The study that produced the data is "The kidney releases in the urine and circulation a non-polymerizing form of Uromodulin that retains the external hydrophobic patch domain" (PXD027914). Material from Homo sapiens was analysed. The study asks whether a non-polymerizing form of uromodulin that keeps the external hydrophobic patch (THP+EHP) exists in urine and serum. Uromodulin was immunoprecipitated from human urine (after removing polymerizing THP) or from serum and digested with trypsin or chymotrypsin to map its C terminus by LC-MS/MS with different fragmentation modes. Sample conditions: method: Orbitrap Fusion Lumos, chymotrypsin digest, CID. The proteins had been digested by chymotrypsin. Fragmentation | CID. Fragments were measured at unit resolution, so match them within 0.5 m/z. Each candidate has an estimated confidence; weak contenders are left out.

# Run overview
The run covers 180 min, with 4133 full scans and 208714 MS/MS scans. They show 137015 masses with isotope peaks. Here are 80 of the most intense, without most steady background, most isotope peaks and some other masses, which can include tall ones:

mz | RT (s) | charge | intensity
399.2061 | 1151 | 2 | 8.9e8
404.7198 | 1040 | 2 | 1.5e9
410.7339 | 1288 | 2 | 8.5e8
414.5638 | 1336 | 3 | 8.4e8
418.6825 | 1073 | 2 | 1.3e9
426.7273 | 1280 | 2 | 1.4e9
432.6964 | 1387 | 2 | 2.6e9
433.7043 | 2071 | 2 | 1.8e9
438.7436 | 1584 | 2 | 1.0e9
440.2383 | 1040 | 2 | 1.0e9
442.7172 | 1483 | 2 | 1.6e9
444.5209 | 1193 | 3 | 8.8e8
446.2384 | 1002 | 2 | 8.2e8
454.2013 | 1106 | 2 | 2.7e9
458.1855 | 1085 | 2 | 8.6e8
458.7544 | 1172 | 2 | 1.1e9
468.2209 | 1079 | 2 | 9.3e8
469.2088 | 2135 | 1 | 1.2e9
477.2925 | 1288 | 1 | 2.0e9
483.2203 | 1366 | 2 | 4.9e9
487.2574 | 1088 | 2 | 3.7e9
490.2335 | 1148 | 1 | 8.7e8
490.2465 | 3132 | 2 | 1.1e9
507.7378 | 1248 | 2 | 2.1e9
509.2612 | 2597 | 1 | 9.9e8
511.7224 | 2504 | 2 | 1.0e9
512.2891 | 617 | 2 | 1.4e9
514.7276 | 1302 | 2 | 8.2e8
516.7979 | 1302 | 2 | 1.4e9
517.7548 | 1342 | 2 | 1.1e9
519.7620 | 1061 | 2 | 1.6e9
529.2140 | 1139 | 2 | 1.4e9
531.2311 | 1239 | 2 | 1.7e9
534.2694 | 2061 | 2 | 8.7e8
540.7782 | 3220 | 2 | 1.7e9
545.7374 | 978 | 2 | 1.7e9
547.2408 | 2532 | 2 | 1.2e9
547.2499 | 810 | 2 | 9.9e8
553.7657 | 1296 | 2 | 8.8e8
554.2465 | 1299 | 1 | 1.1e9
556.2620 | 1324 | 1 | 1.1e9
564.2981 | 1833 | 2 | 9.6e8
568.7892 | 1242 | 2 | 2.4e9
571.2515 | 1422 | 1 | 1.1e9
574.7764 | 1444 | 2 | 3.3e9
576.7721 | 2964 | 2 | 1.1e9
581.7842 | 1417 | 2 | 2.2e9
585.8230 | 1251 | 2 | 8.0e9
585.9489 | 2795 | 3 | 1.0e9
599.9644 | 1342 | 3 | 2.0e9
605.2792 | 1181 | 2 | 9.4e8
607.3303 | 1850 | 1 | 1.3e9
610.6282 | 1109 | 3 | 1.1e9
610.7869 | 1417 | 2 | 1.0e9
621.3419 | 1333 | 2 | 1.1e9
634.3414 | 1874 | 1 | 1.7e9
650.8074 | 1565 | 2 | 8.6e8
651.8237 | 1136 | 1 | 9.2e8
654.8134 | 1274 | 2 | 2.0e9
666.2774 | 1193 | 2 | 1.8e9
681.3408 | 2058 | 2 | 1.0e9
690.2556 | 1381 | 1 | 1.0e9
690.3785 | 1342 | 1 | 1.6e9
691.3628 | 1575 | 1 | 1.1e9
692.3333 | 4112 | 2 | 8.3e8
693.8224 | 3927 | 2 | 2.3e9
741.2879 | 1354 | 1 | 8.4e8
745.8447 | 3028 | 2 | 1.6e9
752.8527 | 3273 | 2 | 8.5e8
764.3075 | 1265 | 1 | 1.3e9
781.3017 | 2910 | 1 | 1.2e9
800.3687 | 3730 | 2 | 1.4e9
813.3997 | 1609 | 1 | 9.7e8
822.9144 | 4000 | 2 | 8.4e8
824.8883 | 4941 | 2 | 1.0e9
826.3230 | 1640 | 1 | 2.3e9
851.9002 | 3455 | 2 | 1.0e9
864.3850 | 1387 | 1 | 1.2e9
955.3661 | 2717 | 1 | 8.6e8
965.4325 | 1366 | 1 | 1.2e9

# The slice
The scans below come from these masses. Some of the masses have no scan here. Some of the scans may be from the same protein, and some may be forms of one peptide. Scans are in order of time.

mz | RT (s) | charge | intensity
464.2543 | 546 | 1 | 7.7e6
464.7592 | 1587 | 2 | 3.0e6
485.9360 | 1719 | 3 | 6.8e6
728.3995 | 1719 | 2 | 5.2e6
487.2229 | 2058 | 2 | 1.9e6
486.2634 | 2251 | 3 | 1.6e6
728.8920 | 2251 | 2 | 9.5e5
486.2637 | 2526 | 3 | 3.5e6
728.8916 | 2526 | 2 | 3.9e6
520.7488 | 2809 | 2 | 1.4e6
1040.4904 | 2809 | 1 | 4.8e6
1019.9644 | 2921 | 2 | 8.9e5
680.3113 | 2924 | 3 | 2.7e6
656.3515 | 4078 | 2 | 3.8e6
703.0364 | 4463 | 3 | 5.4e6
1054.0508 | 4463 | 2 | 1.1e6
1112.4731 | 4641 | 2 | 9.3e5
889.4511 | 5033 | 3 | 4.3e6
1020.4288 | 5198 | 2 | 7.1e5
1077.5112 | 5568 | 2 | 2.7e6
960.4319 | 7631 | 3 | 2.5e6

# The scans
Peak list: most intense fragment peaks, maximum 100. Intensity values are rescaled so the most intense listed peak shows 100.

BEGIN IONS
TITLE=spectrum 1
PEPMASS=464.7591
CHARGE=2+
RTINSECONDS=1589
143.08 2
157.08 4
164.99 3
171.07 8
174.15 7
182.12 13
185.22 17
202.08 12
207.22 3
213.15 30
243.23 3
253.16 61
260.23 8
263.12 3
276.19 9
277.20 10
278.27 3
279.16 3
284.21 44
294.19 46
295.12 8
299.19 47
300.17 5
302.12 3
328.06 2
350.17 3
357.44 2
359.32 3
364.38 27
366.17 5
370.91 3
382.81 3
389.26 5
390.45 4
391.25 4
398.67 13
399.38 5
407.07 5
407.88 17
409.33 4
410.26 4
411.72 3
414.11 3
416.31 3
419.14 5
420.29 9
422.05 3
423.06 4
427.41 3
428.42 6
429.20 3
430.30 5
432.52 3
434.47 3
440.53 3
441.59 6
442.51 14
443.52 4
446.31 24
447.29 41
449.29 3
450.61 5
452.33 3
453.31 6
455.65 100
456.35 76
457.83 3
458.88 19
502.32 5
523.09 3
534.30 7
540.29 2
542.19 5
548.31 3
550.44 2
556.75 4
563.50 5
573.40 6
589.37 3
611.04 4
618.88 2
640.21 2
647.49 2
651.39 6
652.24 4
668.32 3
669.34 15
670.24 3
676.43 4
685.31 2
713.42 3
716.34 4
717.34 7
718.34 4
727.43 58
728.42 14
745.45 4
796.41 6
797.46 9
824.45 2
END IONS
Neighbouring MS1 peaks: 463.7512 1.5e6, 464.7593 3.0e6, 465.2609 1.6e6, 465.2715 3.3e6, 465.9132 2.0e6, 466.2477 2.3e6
Assignment: NSPQLEKL
How sure: confident
Other candidates: none close
Source protein: Cubilin (CUBN, O60494)
Matched peaks:
a2 174.15
b2-17 185.22
b2 202.08
y2 260.23
b3 299.19
y6^2 364.38
y3 389.26
y7^2 407.88
p-18^2 455.65
y4 502.32
b5 540.29
b6-18 651.39
b6 669.34
b6 iso1 670.24
y6 727.43
y6 iso1 728.42
b7 797.46

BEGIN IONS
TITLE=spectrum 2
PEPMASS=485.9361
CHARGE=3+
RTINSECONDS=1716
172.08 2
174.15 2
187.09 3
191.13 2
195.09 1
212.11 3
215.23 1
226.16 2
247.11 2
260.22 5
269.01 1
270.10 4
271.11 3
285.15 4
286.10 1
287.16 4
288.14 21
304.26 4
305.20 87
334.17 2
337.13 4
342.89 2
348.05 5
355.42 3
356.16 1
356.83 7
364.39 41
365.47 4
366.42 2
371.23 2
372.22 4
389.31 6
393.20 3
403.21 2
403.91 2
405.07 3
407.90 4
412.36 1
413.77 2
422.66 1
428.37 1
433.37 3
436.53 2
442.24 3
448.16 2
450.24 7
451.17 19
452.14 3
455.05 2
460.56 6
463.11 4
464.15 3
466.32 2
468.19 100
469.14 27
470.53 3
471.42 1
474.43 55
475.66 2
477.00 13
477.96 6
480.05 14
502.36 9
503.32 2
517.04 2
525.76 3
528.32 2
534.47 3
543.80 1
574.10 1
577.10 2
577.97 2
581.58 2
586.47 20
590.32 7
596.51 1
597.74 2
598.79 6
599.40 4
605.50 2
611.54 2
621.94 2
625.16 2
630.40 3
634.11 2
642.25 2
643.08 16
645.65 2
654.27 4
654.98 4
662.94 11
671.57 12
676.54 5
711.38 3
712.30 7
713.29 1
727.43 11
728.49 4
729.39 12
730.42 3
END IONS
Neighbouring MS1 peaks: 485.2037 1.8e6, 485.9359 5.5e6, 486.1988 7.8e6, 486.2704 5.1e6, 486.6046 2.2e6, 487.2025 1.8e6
Against scan 1, the neutral mass is about 527.28 Da heavier. The peaks in common include scan 1's y2, y3, y4, y6 and y6^2. Moved by the same mass, divided by the ion's charge: scan 1's b2 to 729.39 (b7 here), y7^2 to 671.57 (y12^2 here).
Assignment: NGIRSNSPQLEKL
How sure: confident
Other candidates: none close
Source protein: Cubilin (CUBN, O60494)
Matched peaks:
y2 260.22
b3 285.15
y6^2 364.39
y3-18 371.23
y3 389.31
p-18^3 480.05
y4 502.36
y4 iso1 503.32
y10^2 586.47
y5 630.40
y11^2 643.08
y12^2 671.57
y6 727.43
y6 iso1 728.49
b7 729.39
b7 iso1 730.42

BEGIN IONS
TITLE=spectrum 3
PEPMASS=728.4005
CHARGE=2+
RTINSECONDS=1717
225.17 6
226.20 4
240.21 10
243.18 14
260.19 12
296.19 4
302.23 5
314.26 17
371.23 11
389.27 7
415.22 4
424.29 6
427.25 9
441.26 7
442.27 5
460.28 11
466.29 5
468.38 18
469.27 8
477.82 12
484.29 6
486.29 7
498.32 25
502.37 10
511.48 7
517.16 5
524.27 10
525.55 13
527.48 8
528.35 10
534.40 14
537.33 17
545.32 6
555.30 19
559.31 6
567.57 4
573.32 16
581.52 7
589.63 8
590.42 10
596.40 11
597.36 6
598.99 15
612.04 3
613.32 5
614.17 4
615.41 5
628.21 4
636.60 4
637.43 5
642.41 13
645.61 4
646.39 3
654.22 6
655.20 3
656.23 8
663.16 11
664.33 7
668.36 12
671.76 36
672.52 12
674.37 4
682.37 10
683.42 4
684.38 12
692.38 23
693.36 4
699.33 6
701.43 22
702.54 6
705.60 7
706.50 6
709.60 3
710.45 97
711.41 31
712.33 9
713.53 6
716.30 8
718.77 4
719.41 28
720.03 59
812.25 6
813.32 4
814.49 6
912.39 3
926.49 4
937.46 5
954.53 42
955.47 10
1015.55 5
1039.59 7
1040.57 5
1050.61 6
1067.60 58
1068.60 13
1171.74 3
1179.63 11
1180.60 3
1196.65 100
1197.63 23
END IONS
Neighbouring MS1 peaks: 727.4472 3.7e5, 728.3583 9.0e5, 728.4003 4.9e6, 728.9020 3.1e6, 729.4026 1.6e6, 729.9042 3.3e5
The same neutral mass as scan 2, in a different charge state and at about the same time. The peaks in common include scan 2's y2, y3, y4 and y12^2.
Assignment: NGIRSNSPQLEKL
How sure: confident
Other candidates: none close
Source protein: Cubilin (CUBN, O60494)
Matched peaks:
y2-17 243.18
y2 260.19
y3-18 371.23
y3 389.27
b4-17 424.29
b4 441.26
b9^2 477.82
y4-18 484.29
y4 502.37
b5 528.35
b10^2 534.40
b11^2 598.99
y5-17 613.32
b6 642.41
y12^2 671.76
a7 701.43
y6-17 710.45
y6-17 iso1 711.41
p-18^2 719.41
y7 814.49
b9-17 937.46
b9 954.53
b9 iso1 955.47
y9 1015.55
b10-17 1050.61
b10 1067.60
b10 iso1 1068.60
y10 1171.74
b11-17 1179.63
b11-17 iso1 1180.60
b11 1196.65
b11 iso1 1197.63

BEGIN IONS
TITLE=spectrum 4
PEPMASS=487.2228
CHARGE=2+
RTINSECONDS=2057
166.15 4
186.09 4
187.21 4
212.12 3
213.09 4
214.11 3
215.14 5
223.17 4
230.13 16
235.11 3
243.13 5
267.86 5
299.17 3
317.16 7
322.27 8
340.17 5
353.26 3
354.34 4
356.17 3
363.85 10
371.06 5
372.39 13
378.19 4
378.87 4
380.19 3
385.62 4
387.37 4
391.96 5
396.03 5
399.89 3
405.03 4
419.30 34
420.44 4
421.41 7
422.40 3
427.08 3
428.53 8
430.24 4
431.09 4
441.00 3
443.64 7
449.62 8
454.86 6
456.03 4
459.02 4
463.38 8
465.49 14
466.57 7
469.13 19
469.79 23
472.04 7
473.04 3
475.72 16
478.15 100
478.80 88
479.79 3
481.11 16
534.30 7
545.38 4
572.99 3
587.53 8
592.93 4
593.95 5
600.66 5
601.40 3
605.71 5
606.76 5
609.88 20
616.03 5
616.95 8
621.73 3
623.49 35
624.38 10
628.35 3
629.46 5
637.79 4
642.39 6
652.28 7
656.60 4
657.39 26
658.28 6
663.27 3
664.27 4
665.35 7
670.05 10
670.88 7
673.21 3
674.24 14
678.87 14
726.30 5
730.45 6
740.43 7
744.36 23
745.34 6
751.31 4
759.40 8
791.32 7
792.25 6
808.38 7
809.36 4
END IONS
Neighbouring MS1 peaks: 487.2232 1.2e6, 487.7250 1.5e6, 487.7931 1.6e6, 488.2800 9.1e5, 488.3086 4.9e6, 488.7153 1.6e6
Assignment: DNSPTHVGF
How sure: confident
Other candidates: none close
Source protein: Cubilin (CUBN, O60494)
Matched peaks:
y1 166.15
b2-18 212.12
b2-17 213.09
y2 223.17
b2 230.13
b3-18 299.17
b3 317.16
y3 322.27
y7-18^2 363.85
p-18^2 478.15
b6 652.28
y6 657.39
y6 iso1 658.28
y7 744.36
y7 iso1 745.34
b7 751.31
b8-17 791.32
b8 808.38
b8 iso1 809.36

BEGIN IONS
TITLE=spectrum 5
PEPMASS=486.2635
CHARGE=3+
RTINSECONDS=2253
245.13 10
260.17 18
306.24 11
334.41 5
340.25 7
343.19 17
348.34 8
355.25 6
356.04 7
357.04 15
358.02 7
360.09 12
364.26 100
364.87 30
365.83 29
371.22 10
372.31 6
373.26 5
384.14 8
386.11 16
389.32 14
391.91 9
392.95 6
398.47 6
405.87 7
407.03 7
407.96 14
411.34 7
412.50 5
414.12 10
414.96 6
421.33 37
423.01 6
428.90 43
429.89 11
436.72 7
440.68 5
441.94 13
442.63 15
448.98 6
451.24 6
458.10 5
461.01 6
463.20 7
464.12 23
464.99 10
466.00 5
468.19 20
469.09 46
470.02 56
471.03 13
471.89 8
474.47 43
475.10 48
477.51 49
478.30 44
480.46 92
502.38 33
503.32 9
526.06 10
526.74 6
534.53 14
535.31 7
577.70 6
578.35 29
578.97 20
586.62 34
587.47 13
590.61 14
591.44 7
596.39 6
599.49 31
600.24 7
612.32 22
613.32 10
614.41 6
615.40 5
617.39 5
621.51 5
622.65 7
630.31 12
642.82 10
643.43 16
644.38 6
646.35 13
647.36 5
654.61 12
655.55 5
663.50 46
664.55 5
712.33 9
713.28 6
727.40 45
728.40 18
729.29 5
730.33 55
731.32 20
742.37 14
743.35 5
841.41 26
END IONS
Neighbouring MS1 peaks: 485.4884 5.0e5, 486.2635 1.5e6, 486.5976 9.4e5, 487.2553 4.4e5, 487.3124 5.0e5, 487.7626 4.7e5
Compared with scan 2, this peptide measures about 0.98 Da heavier. Recurring here: scan 2's y2, y3, y4, y5, y6, y6^2, y10^2 and y11^2.
Assignment: N[Deamidated]GIRSNSPQLEKL
How sure: fairly confident
Other candidates: none close
Source protein: Cubilin (CUBN, O60494)
Matched peaks:
y2 260.17
y6^2 364.26
y3-18 371.22
y3 389.32
y7^2 407.96
y11^3 428.90
p-18^3 480.46
y4 502.38
y4 iso1 503.32
y10^2 586.62
b11^2 599.49
y5-18 612.32
y5-18 iso1 613.32
y5 630.31
y11^2 642.82
b12^2 663.50
y6 727.40
y6 iso1 728.40
b7 730.33
b7 iso1 731.32

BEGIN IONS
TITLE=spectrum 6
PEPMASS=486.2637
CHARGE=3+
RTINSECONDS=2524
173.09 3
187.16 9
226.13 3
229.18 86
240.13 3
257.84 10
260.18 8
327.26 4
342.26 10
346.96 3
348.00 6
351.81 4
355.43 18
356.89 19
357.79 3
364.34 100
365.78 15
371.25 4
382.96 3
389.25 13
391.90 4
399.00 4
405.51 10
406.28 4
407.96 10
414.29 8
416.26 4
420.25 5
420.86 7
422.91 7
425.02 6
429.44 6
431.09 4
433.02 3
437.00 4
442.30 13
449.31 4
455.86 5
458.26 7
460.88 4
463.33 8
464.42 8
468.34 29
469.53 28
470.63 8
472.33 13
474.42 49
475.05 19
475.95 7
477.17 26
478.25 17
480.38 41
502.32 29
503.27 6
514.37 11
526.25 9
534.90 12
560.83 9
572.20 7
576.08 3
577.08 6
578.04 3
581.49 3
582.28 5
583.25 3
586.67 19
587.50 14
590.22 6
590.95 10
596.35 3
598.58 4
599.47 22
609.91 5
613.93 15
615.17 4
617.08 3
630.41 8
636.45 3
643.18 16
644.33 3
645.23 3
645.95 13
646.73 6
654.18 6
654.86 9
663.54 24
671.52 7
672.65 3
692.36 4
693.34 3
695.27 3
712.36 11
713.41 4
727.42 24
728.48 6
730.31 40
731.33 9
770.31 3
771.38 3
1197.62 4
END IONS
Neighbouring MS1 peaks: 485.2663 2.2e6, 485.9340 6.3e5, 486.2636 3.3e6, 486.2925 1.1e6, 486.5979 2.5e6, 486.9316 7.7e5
The same precursor as scan 5, but 5 min later. The peaks in common include that scan's y2, y3, y4, y5, y6, y6^2, y7^2 and y10^2.
Assignment: N[Deamidated]GIRSNSPQLEKL
How sure: confident
Other candidates: none close
Source protein: Cubilin (CUBN, O60494)
Matched peaks:
b2 173.09
y2 260.18
y6-18^2 355.43
b7-18^2 356.89
y6^2 364.34
b7^2 365.78
y3-18 371.25
y3 389.25
y7^2 407.96
b4 442.30
p-18^3 480.38
y4 502.32
y4 iso1 503.27
b10-17^2 or b10-18^2 526.25
b10^2 534.90
y10^2 586.67
b11^2 599.47
y5 630.41
y11^2 or b6 643.18
b12^2 663.54
y12^2 671.52
b7-18 712.36
b7-18 iso1 713.41
y6 727.42
y6 iso1 728.48
b7 730.31
b7 iso1 731.33
b11 1197.62

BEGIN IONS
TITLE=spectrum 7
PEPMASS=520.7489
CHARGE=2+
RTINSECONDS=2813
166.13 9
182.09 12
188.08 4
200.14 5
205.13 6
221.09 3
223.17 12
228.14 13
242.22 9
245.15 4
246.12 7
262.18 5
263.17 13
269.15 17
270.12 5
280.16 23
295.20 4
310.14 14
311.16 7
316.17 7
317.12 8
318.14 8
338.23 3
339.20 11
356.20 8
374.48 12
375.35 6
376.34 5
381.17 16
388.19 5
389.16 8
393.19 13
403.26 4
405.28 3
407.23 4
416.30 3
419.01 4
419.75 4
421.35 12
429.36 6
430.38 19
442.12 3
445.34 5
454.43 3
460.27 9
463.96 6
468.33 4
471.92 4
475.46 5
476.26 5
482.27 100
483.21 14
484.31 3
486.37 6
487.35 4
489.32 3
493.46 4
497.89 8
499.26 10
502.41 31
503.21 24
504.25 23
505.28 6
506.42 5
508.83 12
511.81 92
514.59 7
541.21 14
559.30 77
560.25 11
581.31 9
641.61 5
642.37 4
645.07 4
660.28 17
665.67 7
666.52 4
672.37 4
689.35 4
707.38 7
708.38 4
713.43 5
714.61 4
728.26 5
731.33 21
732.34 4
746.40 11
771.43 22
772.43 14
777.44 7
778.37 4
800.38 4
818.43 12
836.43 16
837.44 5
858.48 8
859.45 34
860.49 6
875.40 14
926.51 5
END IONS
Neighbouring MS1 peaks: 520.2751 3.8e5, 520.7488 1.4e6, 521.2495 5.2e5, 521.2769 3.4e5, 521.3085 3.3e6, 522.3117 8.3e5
Assignment: VTDGSVTASGF
How sure: confident
Other candidates: none close
Source protein: Cubilin (CUBN, O60494)
Matched peaks:
y1 166.13
y2-18 205.13
y2 223.17
y3 310.14
b3 316.17
y4 381.17
b5-18 442.12
b5 460.27
y5 482.27
y5 iso1 483.21
p-18^2 511.81
b6-18 541.21
b6 559.30
b6 iso1 560.25
y6 581.31
b7 660.28
y8-18 707.38
y8-18 iso1 708.38
b8-18 713.43
b8 731.33
b8 iso1 732.34
b9-18 800.38
b9 818.43
b10 875.40

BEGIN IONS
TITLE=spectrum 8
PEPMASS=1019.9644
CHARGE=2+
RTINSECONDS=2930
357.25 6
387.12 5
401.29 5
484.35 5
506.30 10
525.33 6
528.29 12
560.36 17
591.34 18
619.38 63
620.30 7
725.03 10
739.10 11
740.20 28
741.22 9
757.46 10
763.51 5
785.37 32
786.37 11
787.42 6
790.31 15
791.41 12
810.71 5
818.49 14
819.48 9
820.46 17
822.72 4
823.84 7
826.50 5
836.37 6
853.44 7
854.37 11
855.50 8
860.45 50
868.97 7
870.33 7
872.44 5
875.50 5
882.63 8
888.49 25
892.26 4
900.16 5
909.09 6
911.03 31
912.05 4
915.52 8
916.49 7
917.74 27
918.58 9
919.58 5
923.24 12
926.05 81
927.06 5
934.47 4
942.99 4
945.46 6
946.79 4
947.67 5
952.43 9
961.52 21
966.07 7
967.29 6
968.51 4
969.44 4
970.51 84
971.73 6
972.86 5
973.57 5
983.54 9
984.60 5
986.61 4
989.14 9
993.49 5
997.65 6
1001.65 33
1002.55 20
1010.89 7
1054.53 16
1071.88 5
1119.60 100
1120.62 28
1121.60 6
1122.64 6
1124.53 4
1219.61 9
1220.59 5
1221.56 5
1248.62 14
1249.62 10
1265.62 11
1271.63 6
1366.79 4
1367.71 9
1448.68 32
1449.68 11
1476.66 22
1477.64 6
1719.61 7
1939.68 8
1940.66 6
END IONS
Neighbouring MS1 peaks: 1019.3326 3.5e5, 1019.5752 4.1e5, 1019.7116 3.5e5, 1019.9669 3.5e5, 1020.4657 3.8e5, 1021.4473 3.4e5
Assignment: TSPNYPNPNPHGRIC[Carbamidomethyl]EW
How sure: confident
Other candidates: none close
Source protein: Cubilin (CUBN, O60494)
Matched peaks:
y12^2 739.10
b7-17 757.46
y5 763.51
y6 820.46
b8-18 853.44
b8-17 854.37
b8-17 iso1 855.50
y15^2 926.05
y16^2 969.44
y8 1054.53
b11 1219.61
b11 iso1 1220.59
y10-17 or a12 1248.62
y10 1265.62
y12 1476.66
y12 iso1 1477.64

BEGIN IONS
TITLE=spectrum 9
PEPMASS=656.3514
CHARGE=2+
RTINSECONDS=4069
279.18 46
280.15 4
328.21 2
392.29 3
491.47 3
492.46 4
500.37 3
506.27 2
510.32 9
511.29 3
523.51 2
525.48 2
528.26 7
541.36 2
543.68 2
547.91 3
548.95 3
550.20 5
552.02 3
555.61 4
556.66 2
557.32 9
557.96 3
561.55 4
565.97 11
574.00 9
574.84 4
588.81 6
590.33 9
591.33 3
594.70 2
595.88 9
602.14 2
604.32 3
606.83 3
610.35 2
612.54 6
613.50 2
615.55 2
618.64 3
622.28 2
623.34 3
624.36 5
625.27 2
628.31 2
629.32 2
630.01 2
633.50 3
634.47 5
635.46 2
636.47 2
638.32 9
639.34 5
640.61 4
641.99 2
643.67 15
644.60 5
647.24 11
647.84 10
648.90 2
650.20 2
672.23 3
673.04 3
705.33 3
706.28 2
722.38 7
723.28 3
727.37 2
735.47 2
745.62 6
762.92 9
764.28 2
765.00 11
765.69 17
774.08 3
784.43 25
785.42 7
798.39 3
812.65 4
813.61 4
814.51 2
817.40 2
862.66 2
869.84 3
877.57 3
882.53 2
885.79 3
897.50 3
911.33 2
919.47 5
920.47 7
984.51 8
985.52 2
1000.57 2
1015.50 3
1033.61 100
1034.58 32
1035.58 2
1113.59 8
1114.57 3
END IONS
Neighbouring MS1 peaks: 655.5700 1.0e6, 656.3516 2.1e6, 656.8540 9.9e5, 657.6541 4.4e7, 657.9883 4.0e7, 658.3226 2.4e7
Assignment: VVESIGHPTLPY
How sure: confident
Other candidates: none close
Source protein: Cubilin (CUBN, O60494)
Matched peaks:
y2 279.18
b3 328.21
y3 392.29
a5 500.37
b5-18 510.32
b5-18 iso1 511.29
b5 528.26
y10^2 or a6 557.32
b11^2 565.97
y5 590.33
y5 iso1 591.33
p-18^2 647.24
b7 722.38
b7 iso1 723.28
y6 727.37
y7 784.43
y7 iso1 785.42
y8 897.50
b9 920.47
y9 984.51
y9 iso1 985.52
b10 1033.61
b10 iso1 1034.58
y10 1113.59
y10 iso1 1114.57

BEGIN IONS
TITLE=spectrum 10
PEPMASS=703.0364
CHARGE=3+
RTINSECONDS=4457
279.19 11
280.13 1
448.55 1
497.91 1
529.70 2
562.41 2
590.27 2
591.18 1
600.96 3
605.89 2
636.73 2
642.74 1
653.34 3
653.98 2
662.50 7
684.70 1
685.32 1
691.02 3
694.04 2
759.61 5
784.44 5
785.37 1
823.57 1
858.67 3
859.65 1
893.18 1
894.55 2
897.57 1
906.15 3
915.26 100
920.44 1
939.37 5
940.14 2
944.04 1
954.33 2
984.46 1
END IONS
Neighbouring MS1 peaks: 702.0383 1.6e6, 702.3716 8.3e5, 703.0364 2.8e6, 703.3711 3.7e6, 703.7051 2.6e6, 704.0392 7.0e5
Compared with scan 9, the neutral mass is about 795.40 Da heavier. The peaks in common include scan 9's y2, y5 and y7.
Assignment: GGRVPGQSGVVESIGHPTLPY
How sure: confident
Other candidates: none close
Source protein: Cubilin (CUBN, O60494)
Matched peaks:
y2 279.19
y5 590.27
y5 iso1 591.18
b14-18^2 653.34
b14^2 662.50
b15^2 691.02
b16^2 759.61
y7 784.44
y7 iso1 785.37
b18^2 858.67
b19-18^2 906.15
b19^2 915.26

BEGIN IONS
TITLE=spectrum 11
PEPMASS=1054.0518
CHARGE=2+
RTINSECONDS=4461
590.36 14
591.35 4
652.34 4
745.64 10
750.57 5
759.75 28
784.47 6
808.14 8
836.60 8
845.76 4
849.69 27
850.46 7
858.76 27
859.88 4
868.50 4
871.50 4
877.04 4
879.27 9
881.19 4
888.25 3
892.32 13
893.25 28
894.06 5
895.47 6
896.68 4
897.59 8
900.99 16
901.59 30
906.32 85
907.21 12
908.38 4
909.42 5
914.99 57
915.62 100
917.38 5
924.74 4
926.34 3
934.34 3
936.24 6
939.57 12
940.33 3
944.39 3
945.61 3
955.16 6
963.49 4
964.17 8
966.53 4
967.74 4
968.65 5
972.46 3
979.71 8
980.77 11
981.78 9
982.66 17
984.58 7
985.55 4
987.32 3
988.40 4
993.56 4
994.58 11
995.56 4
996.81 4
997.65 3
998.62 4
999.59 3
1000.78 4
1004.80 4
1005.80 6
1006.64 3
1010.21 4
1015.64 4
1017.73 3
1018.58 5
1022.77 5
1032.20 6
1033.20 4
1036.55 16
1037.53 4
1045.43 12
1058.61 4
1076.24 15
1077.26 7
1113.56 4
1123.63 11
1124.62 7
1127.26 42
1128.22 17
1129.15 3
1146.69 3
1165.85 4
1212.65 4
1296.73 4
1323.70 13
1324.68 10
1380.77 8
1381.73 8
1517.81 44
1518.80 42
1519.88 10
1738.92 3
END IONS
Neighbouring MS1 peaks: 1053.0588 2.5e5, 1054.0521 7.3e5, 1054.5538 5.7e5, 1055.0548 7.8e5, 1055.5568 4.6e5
Same neutral mass as scan 10, in a different charge state and at about the same time. The peaks in common include that scan's b18^2, b19^2, y5 and y7.
Assignment: GGRVPGQSGVVESIGHPTLPY
How sure: confident
Other candidates: none close
Source protein: Cubilin (CUBN, O60494)
Matched peaks:
y5 590.36
y5 iso1 591.35
b7 652.34
y7 784.47
b18^2 858.76
b10 895.47
y8 897.59
b19^2 914.99
y9 984.58
y9 iso1 985.55
b11 994.58
b11 iso1 995.56
y10 1113.56
b12 1123.63
b12 iso1 1124.62
y11 1212.65
b14 1323.70
b14 iso1 1324.68
b15 1380.77
b15 iso1 1381.73
b16 1517.81
b16 iso1 1518.80

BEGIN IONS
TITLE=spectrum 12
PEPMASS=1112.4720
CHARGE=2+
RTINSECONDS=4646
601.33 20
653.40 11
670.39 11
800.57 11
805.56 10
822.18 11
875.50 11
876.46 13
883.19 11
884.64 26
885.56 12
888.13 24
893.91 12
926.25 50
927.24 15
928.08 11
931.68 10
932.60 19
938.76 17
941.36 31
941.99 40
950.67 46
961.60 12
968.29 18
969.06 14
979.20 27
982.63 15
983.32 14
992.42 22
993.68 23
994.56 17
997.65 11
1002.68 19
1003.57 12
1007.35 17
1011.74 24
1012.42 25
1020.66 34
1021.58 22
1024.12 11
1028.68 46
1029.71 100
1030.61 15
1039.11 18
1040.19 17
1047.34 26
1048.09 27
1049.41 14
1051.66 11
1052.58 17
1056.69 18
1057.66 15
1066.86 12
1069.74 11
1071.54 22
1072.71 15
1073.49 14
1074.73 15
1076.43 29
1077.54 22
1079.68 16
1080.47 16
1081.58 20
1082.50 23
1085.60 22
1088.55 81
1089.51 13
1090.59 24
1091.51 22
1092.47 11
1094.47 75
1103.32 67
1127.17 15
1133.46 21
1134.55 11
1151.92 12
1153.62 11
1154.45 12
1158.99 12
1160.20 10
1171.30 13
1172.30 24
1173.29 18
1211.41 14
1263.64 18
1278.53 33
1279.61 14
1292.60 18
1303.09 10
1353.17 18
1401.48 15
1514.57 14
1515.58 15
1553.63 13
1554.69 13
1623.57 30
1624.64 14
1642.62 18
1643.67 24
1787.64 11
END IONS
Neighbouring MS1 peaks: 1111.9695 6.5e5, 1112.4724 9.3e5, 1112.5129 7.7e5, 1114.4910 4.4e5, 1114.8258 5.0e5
Assignment: RFESSM[Oxidation]EEC[Carbamidomethyl]GGDLQGSIGTF via the M+1 peak
How sure: confident
Other candidates: none close
Source protein: Cubilin (CUBN, O60494)
Matched peaks:
b7 883.19
b17^2 950.67
b8 1012.42
b19^2 1029.71
y11 1051.66
p-18^2 1103.32
b9-18 1154.45
b9 1172.30
b9 iso1 1173.29
y12 or b10-18 1211.41
b12 1401.48
b13 1514.57
b13 iso1 1515.58
b14 1642.62

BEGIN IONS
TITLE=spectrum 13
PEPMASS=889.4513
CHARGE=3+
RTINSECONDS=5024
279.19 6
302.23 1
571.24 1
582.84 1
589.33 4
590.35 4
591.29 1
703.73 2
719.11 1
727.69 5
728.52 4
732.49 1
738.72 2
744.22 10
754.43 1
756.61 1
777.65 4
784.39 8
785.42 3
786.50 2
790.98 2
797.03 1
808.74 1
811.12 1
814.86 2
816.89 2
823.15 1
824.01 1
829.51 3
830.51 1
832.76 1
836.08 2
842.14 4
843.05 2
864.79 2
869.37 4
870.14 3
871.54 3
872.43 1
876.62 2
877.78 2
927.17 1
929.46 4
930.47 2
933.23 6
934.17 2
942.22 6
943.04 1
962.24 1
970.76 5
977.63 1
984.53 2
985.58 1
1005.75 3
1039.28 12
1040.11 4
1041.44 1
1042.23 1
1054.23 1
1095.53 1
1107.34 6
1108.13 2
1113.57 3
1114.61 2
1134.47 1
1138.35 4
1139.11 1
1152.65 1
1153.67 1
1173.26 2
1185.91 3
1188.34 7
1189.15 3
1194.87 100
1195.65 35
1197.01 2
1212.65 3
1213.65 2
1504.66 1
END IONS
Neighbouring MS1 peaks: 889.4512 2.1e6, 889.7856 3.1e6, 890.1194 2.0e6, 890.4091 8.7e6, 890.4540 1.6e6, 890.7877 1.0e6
Relative to scan 11, this peptide measures about 559.24 Da heavier. Recurring here: scan 11's y7, y9, y10 and y11. Shifted by that mass, divided by the ion's charge: that scan's b18^2 to 1138.35 (b23^2 here), b19^2 to 1194.87 (b24^2 here).
Assignment: SIAQC[Carbamidomethyl]GGRVPGQSGVVESIGHPTLPY
How sure: confident
Other candidates: none close
Source protein: Cubilin (CUBN, O60494)
Matched peaks:
y2 279.19
a6 589.33
b16^2 777.65
y7 784.39
y7 iso1 785.42
b17^2 842.14
y17^2 869.37
b9 929.46
b9 iso1 930.47
b19^2 942.22
b20^2 970.76
y9 984.53
y9 iso1 985.58
b21^2 1039.28
y10 1113.57
y10 iso1 1114.61
b23^2 1138.35
b24^2 1194.87
y11 1212.65
y11 iso1 1213.65

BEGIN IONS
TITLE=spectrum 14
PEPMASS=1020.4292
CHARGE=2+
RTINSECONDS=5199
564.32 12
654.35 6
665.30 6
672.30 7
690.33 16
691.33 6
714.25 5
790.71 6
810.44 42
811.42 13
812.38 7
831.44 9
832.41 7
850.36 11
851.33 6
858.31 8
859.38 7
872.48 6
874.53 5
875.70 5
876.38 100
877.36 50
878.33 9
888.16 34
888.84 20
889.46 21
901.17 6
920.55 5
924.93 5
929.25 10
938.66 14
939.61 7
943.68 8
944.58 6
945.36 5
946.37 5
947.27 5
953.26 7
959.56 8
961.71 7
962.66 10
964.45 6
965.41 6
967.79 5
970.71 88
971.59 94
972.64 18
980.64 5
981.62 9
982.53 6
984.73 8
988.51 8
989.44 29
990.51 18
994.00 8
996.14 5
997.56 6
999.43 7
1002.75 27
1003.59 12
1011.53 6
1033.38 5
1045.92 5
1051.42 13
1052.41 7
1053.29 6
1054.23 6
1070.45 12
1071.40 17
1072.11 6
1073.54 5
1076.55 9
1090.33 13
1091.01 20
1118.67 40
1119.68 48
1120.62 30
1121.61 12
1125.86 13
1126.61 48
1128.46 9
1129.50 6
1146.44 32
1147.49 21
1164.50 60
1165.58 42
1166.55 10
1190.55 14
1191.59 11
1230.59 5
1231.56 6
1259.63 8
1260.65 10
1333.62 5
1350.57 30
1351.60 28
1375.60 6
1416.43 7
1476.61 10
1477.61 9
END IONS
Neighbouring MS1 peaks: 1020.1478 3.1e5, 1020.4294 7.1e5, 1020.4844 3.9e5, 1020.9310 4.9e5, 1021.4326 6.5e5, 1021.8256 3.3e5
Assignment: TSSEDAVC[Carbamidomethyl]GGSLPNTPEGN[Deamidated]F
How sure: leaning
Other candidates: none close
Source protein: Cubilin (CUBN, O60494), if the peptide is right
Matched peaks:
y5 564.32
y6 665.30
b7-18 672.30
b7 690.33
b7 iso1 691.33
b8 850.36
b8 iso1 851.33
y8-18 858.31
y8 876.38
y8 iso1 877.36
b10-18 946.37
b10 964.45
y9 989.44
y9 iso1 990.51
b11-18 1033.38
b11 1051.42
b11 iso1 1052.41
y10 1076.55
b12-18 1146.44
b12-18 iso1 1147.49
b12 1164.50
b12 iso1 1165.58
y12 1190.55
y12 iso1 1191.59
y13-17 1333.62
y13 1350.57
y13 iso1 1351.60
b14 1375.60
b15 1476.61
b15 iso1 1477.61

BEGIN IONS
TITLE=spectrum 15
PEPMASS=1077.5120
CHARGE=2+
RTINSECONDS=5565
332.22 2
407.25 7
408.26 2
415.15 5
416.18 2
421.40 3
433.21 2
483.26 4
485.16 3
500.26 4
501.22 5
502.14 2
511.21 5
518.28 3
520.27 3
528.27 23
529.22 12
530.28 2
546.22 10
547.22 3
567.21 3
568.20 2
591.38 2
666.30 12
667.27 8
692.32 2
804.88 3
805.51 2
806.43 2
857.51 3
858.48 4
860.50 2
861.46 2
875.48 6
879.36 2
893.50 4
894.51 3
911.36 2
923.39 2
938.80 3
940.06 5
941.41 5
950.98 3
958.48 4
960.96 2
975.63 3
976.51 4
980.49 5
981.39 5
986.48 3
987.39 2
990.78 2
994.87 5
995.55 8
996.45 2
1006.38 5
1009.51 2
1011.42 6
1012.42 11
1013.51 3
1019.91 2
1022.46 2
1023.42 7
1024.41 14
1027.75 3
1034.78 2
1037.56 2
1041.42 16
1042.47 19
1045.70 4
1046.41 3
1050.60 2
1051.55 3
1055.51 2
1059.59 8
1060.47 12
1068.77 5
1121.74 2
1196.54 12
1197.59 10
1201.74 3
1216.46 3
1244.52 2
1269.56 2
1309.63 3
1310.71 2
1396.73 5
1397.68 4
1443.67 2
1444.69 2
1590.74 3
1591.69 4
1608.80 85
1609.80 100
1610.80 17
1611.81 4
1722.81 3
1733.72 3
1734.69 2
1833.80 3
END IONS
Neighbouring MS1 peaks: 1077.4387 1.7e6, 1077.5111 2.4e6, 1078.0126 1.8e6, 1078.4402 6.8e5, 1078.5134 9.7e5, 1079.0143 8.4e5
Assignment: C[Carbamidomethyl]GNTIPDSIDTSSNTAVVRF
How sure: confident
Other candidates: none close
Source protein: Cubilin (CUBN, O60494)
Matched peaks:
b3 332.22
b4-18 415.15
y3 421.40
b4 433.21
a5 518.28
y4 520.27
b5-18 528.27
b5 546.22
b5 iso1 547.22
y5 591.38
y6 692.32
y7 806.43
y16^2 861.46
y8-18 875.48
y8 893.50
b9-17 941.41
b9 958.48
y9 980.49
b10-18 1055.51
y11 1196.54
y11 iso1 1197.59
b12-17 1244.52
y12 1309.63
y12 iso1 1310.71
y13 1396.73
y13 iso1 1397.68
y15-18 1590.74
y15-17 1591.69
y15 1608.80
y15 iso1 1609.80
b17 1733.72
b17 iso1 1734.69

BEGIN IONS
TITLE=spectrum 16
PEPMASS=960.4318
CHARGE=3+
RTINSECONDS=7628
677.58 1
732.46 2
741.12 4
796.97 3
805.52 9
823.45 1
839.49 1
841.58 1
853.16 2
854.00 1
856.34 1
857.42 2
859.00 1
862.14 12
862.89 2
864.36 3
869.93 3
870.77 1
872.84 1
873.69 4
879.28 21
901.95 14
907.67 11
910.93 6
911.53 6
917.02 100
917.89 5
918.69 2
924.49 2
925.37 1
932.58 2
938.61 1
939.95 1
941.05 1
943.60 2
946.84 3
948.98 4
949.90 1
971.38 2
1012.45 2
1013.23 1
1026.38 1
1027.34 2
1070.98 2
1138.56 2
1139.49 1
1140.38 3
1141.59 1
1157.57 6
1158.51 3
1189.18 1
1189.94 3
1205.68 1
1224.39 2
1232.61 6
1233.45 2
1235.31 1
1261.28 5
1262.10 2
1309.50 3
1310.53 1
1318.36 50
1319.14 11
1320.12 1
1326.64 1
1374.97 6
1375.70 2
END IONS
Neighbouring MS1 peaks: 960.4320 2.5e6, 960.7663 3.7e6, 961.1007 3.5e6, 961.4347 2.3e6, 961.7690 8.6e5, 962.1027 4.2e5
Assignment: NLQN[Deamidated]SSGC[Carbamidomethyl]EKDFVEIWDN[Deamidated]HTSGNIL
How sure: doubtful
Other candidates: N[Deamidated]LQNSSGC[Carbamidomethyl]EKDFVEIWDN[Deamidated]HTSGNIL [doubtful]; NLQ[Deamidated]NSSGC[Carbamidomethyl]EKDFVEIWDN[Deamidated]HTSGNIL [doubtful]
Source protein: Cubilin (CUBN, O60494), if the peptide is right
Matched peaks for the first candidate:
b14^2 805.52
b8 862.14
b23^3 or y23-17^3 879.28
b24^3 917.02
b17^2 1012.45
b19^2 1138.56
y10-17 1140.38
y10 1157.57
y10 iso1 1158.51
b21^2 1232.61
b23^2 1318.36

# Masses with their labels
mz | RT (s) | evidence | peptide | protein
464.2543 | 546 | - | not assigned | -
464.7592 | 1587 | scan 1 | NSPQLEKL | CUBN
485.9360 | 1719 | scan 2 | NGIRSNSPQLEKL | CUBN
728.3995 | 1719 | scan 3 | NGIRSNSPQLEKL | CUBN
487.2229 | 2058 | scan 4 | DNSPTHVGF | CUBN
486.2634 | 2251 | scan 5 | N[Deamidated]GIRSNSPQLEKL | CUBN
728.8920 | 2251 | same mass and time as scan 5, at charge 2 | N[Deamidated]GIRSNSPQLEKL | CUBN
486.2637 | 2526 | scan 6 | N[Deamidated]GIRSNSPQLEKL | CUBN
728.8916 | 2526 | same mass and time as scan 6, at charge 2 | N[Deamidated]GIRSNSPQLEKL | CUBN
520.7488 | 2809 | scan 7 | VTDGSVTASGF | CUBN
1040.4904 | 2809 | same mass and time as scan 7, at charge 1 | VTDGSVTASGF | CUBN
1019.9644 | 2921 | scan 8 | TSPNYPNPNPHGRIC[Carbamidomethyl]EW | CUBN
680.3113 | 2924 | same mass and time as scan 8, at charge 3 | TSPNYPNPNPHGRIC[Carbamidomethyl]EW | CUBN
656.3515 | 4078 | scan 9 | VVESIGHPTLPY | CUBN
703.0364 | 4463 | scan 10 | GGRVPGQSGVVESIGHPTLPY | CUBN
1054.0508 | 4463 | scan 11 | GGRVPGQSGVVESIGHPTLPY | CUBN
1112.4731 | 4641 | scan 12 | RFESSM[Oxidation]EEC[Carbamidomethyl]GGDLQGSIGTF via the M+1 peak | CUBN
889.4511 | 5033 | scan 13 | SIAQC[Carbamidomethyl]GGRVPGQSGVVESIGHPTLPY | CUBN
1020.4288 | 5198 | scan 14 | TSSEDAVC[Carbamidomethyl]GGSLPNTPEGN[Deamidated]F (uncertain) | CUBN, if the peptide is right
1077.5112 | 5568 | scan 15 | C[Carbamidomethyl]GNTIPDSIDTSSNTAVVRF | CUBN
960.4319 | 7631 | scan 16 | NLQN[Deamidated]SSGC[Carbamidomethyl]EKDFVEIWDN[Deamidated]HTSGNIL (only a guess) | CUBN, if the peptide is right

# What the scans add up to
- Scans 1, 2, 3, 4, 5, 6, 7, 8, 9, 10, 11, 12, 13 and 15: 10 peptides of Cubilin (CUBN, O60494). These scans cover residues 2319-2327, 2332-2357, 2411-2441, 2444-2480 and 2514-2526 of its 3623 residues. Scans 14 and 16 may belong here too.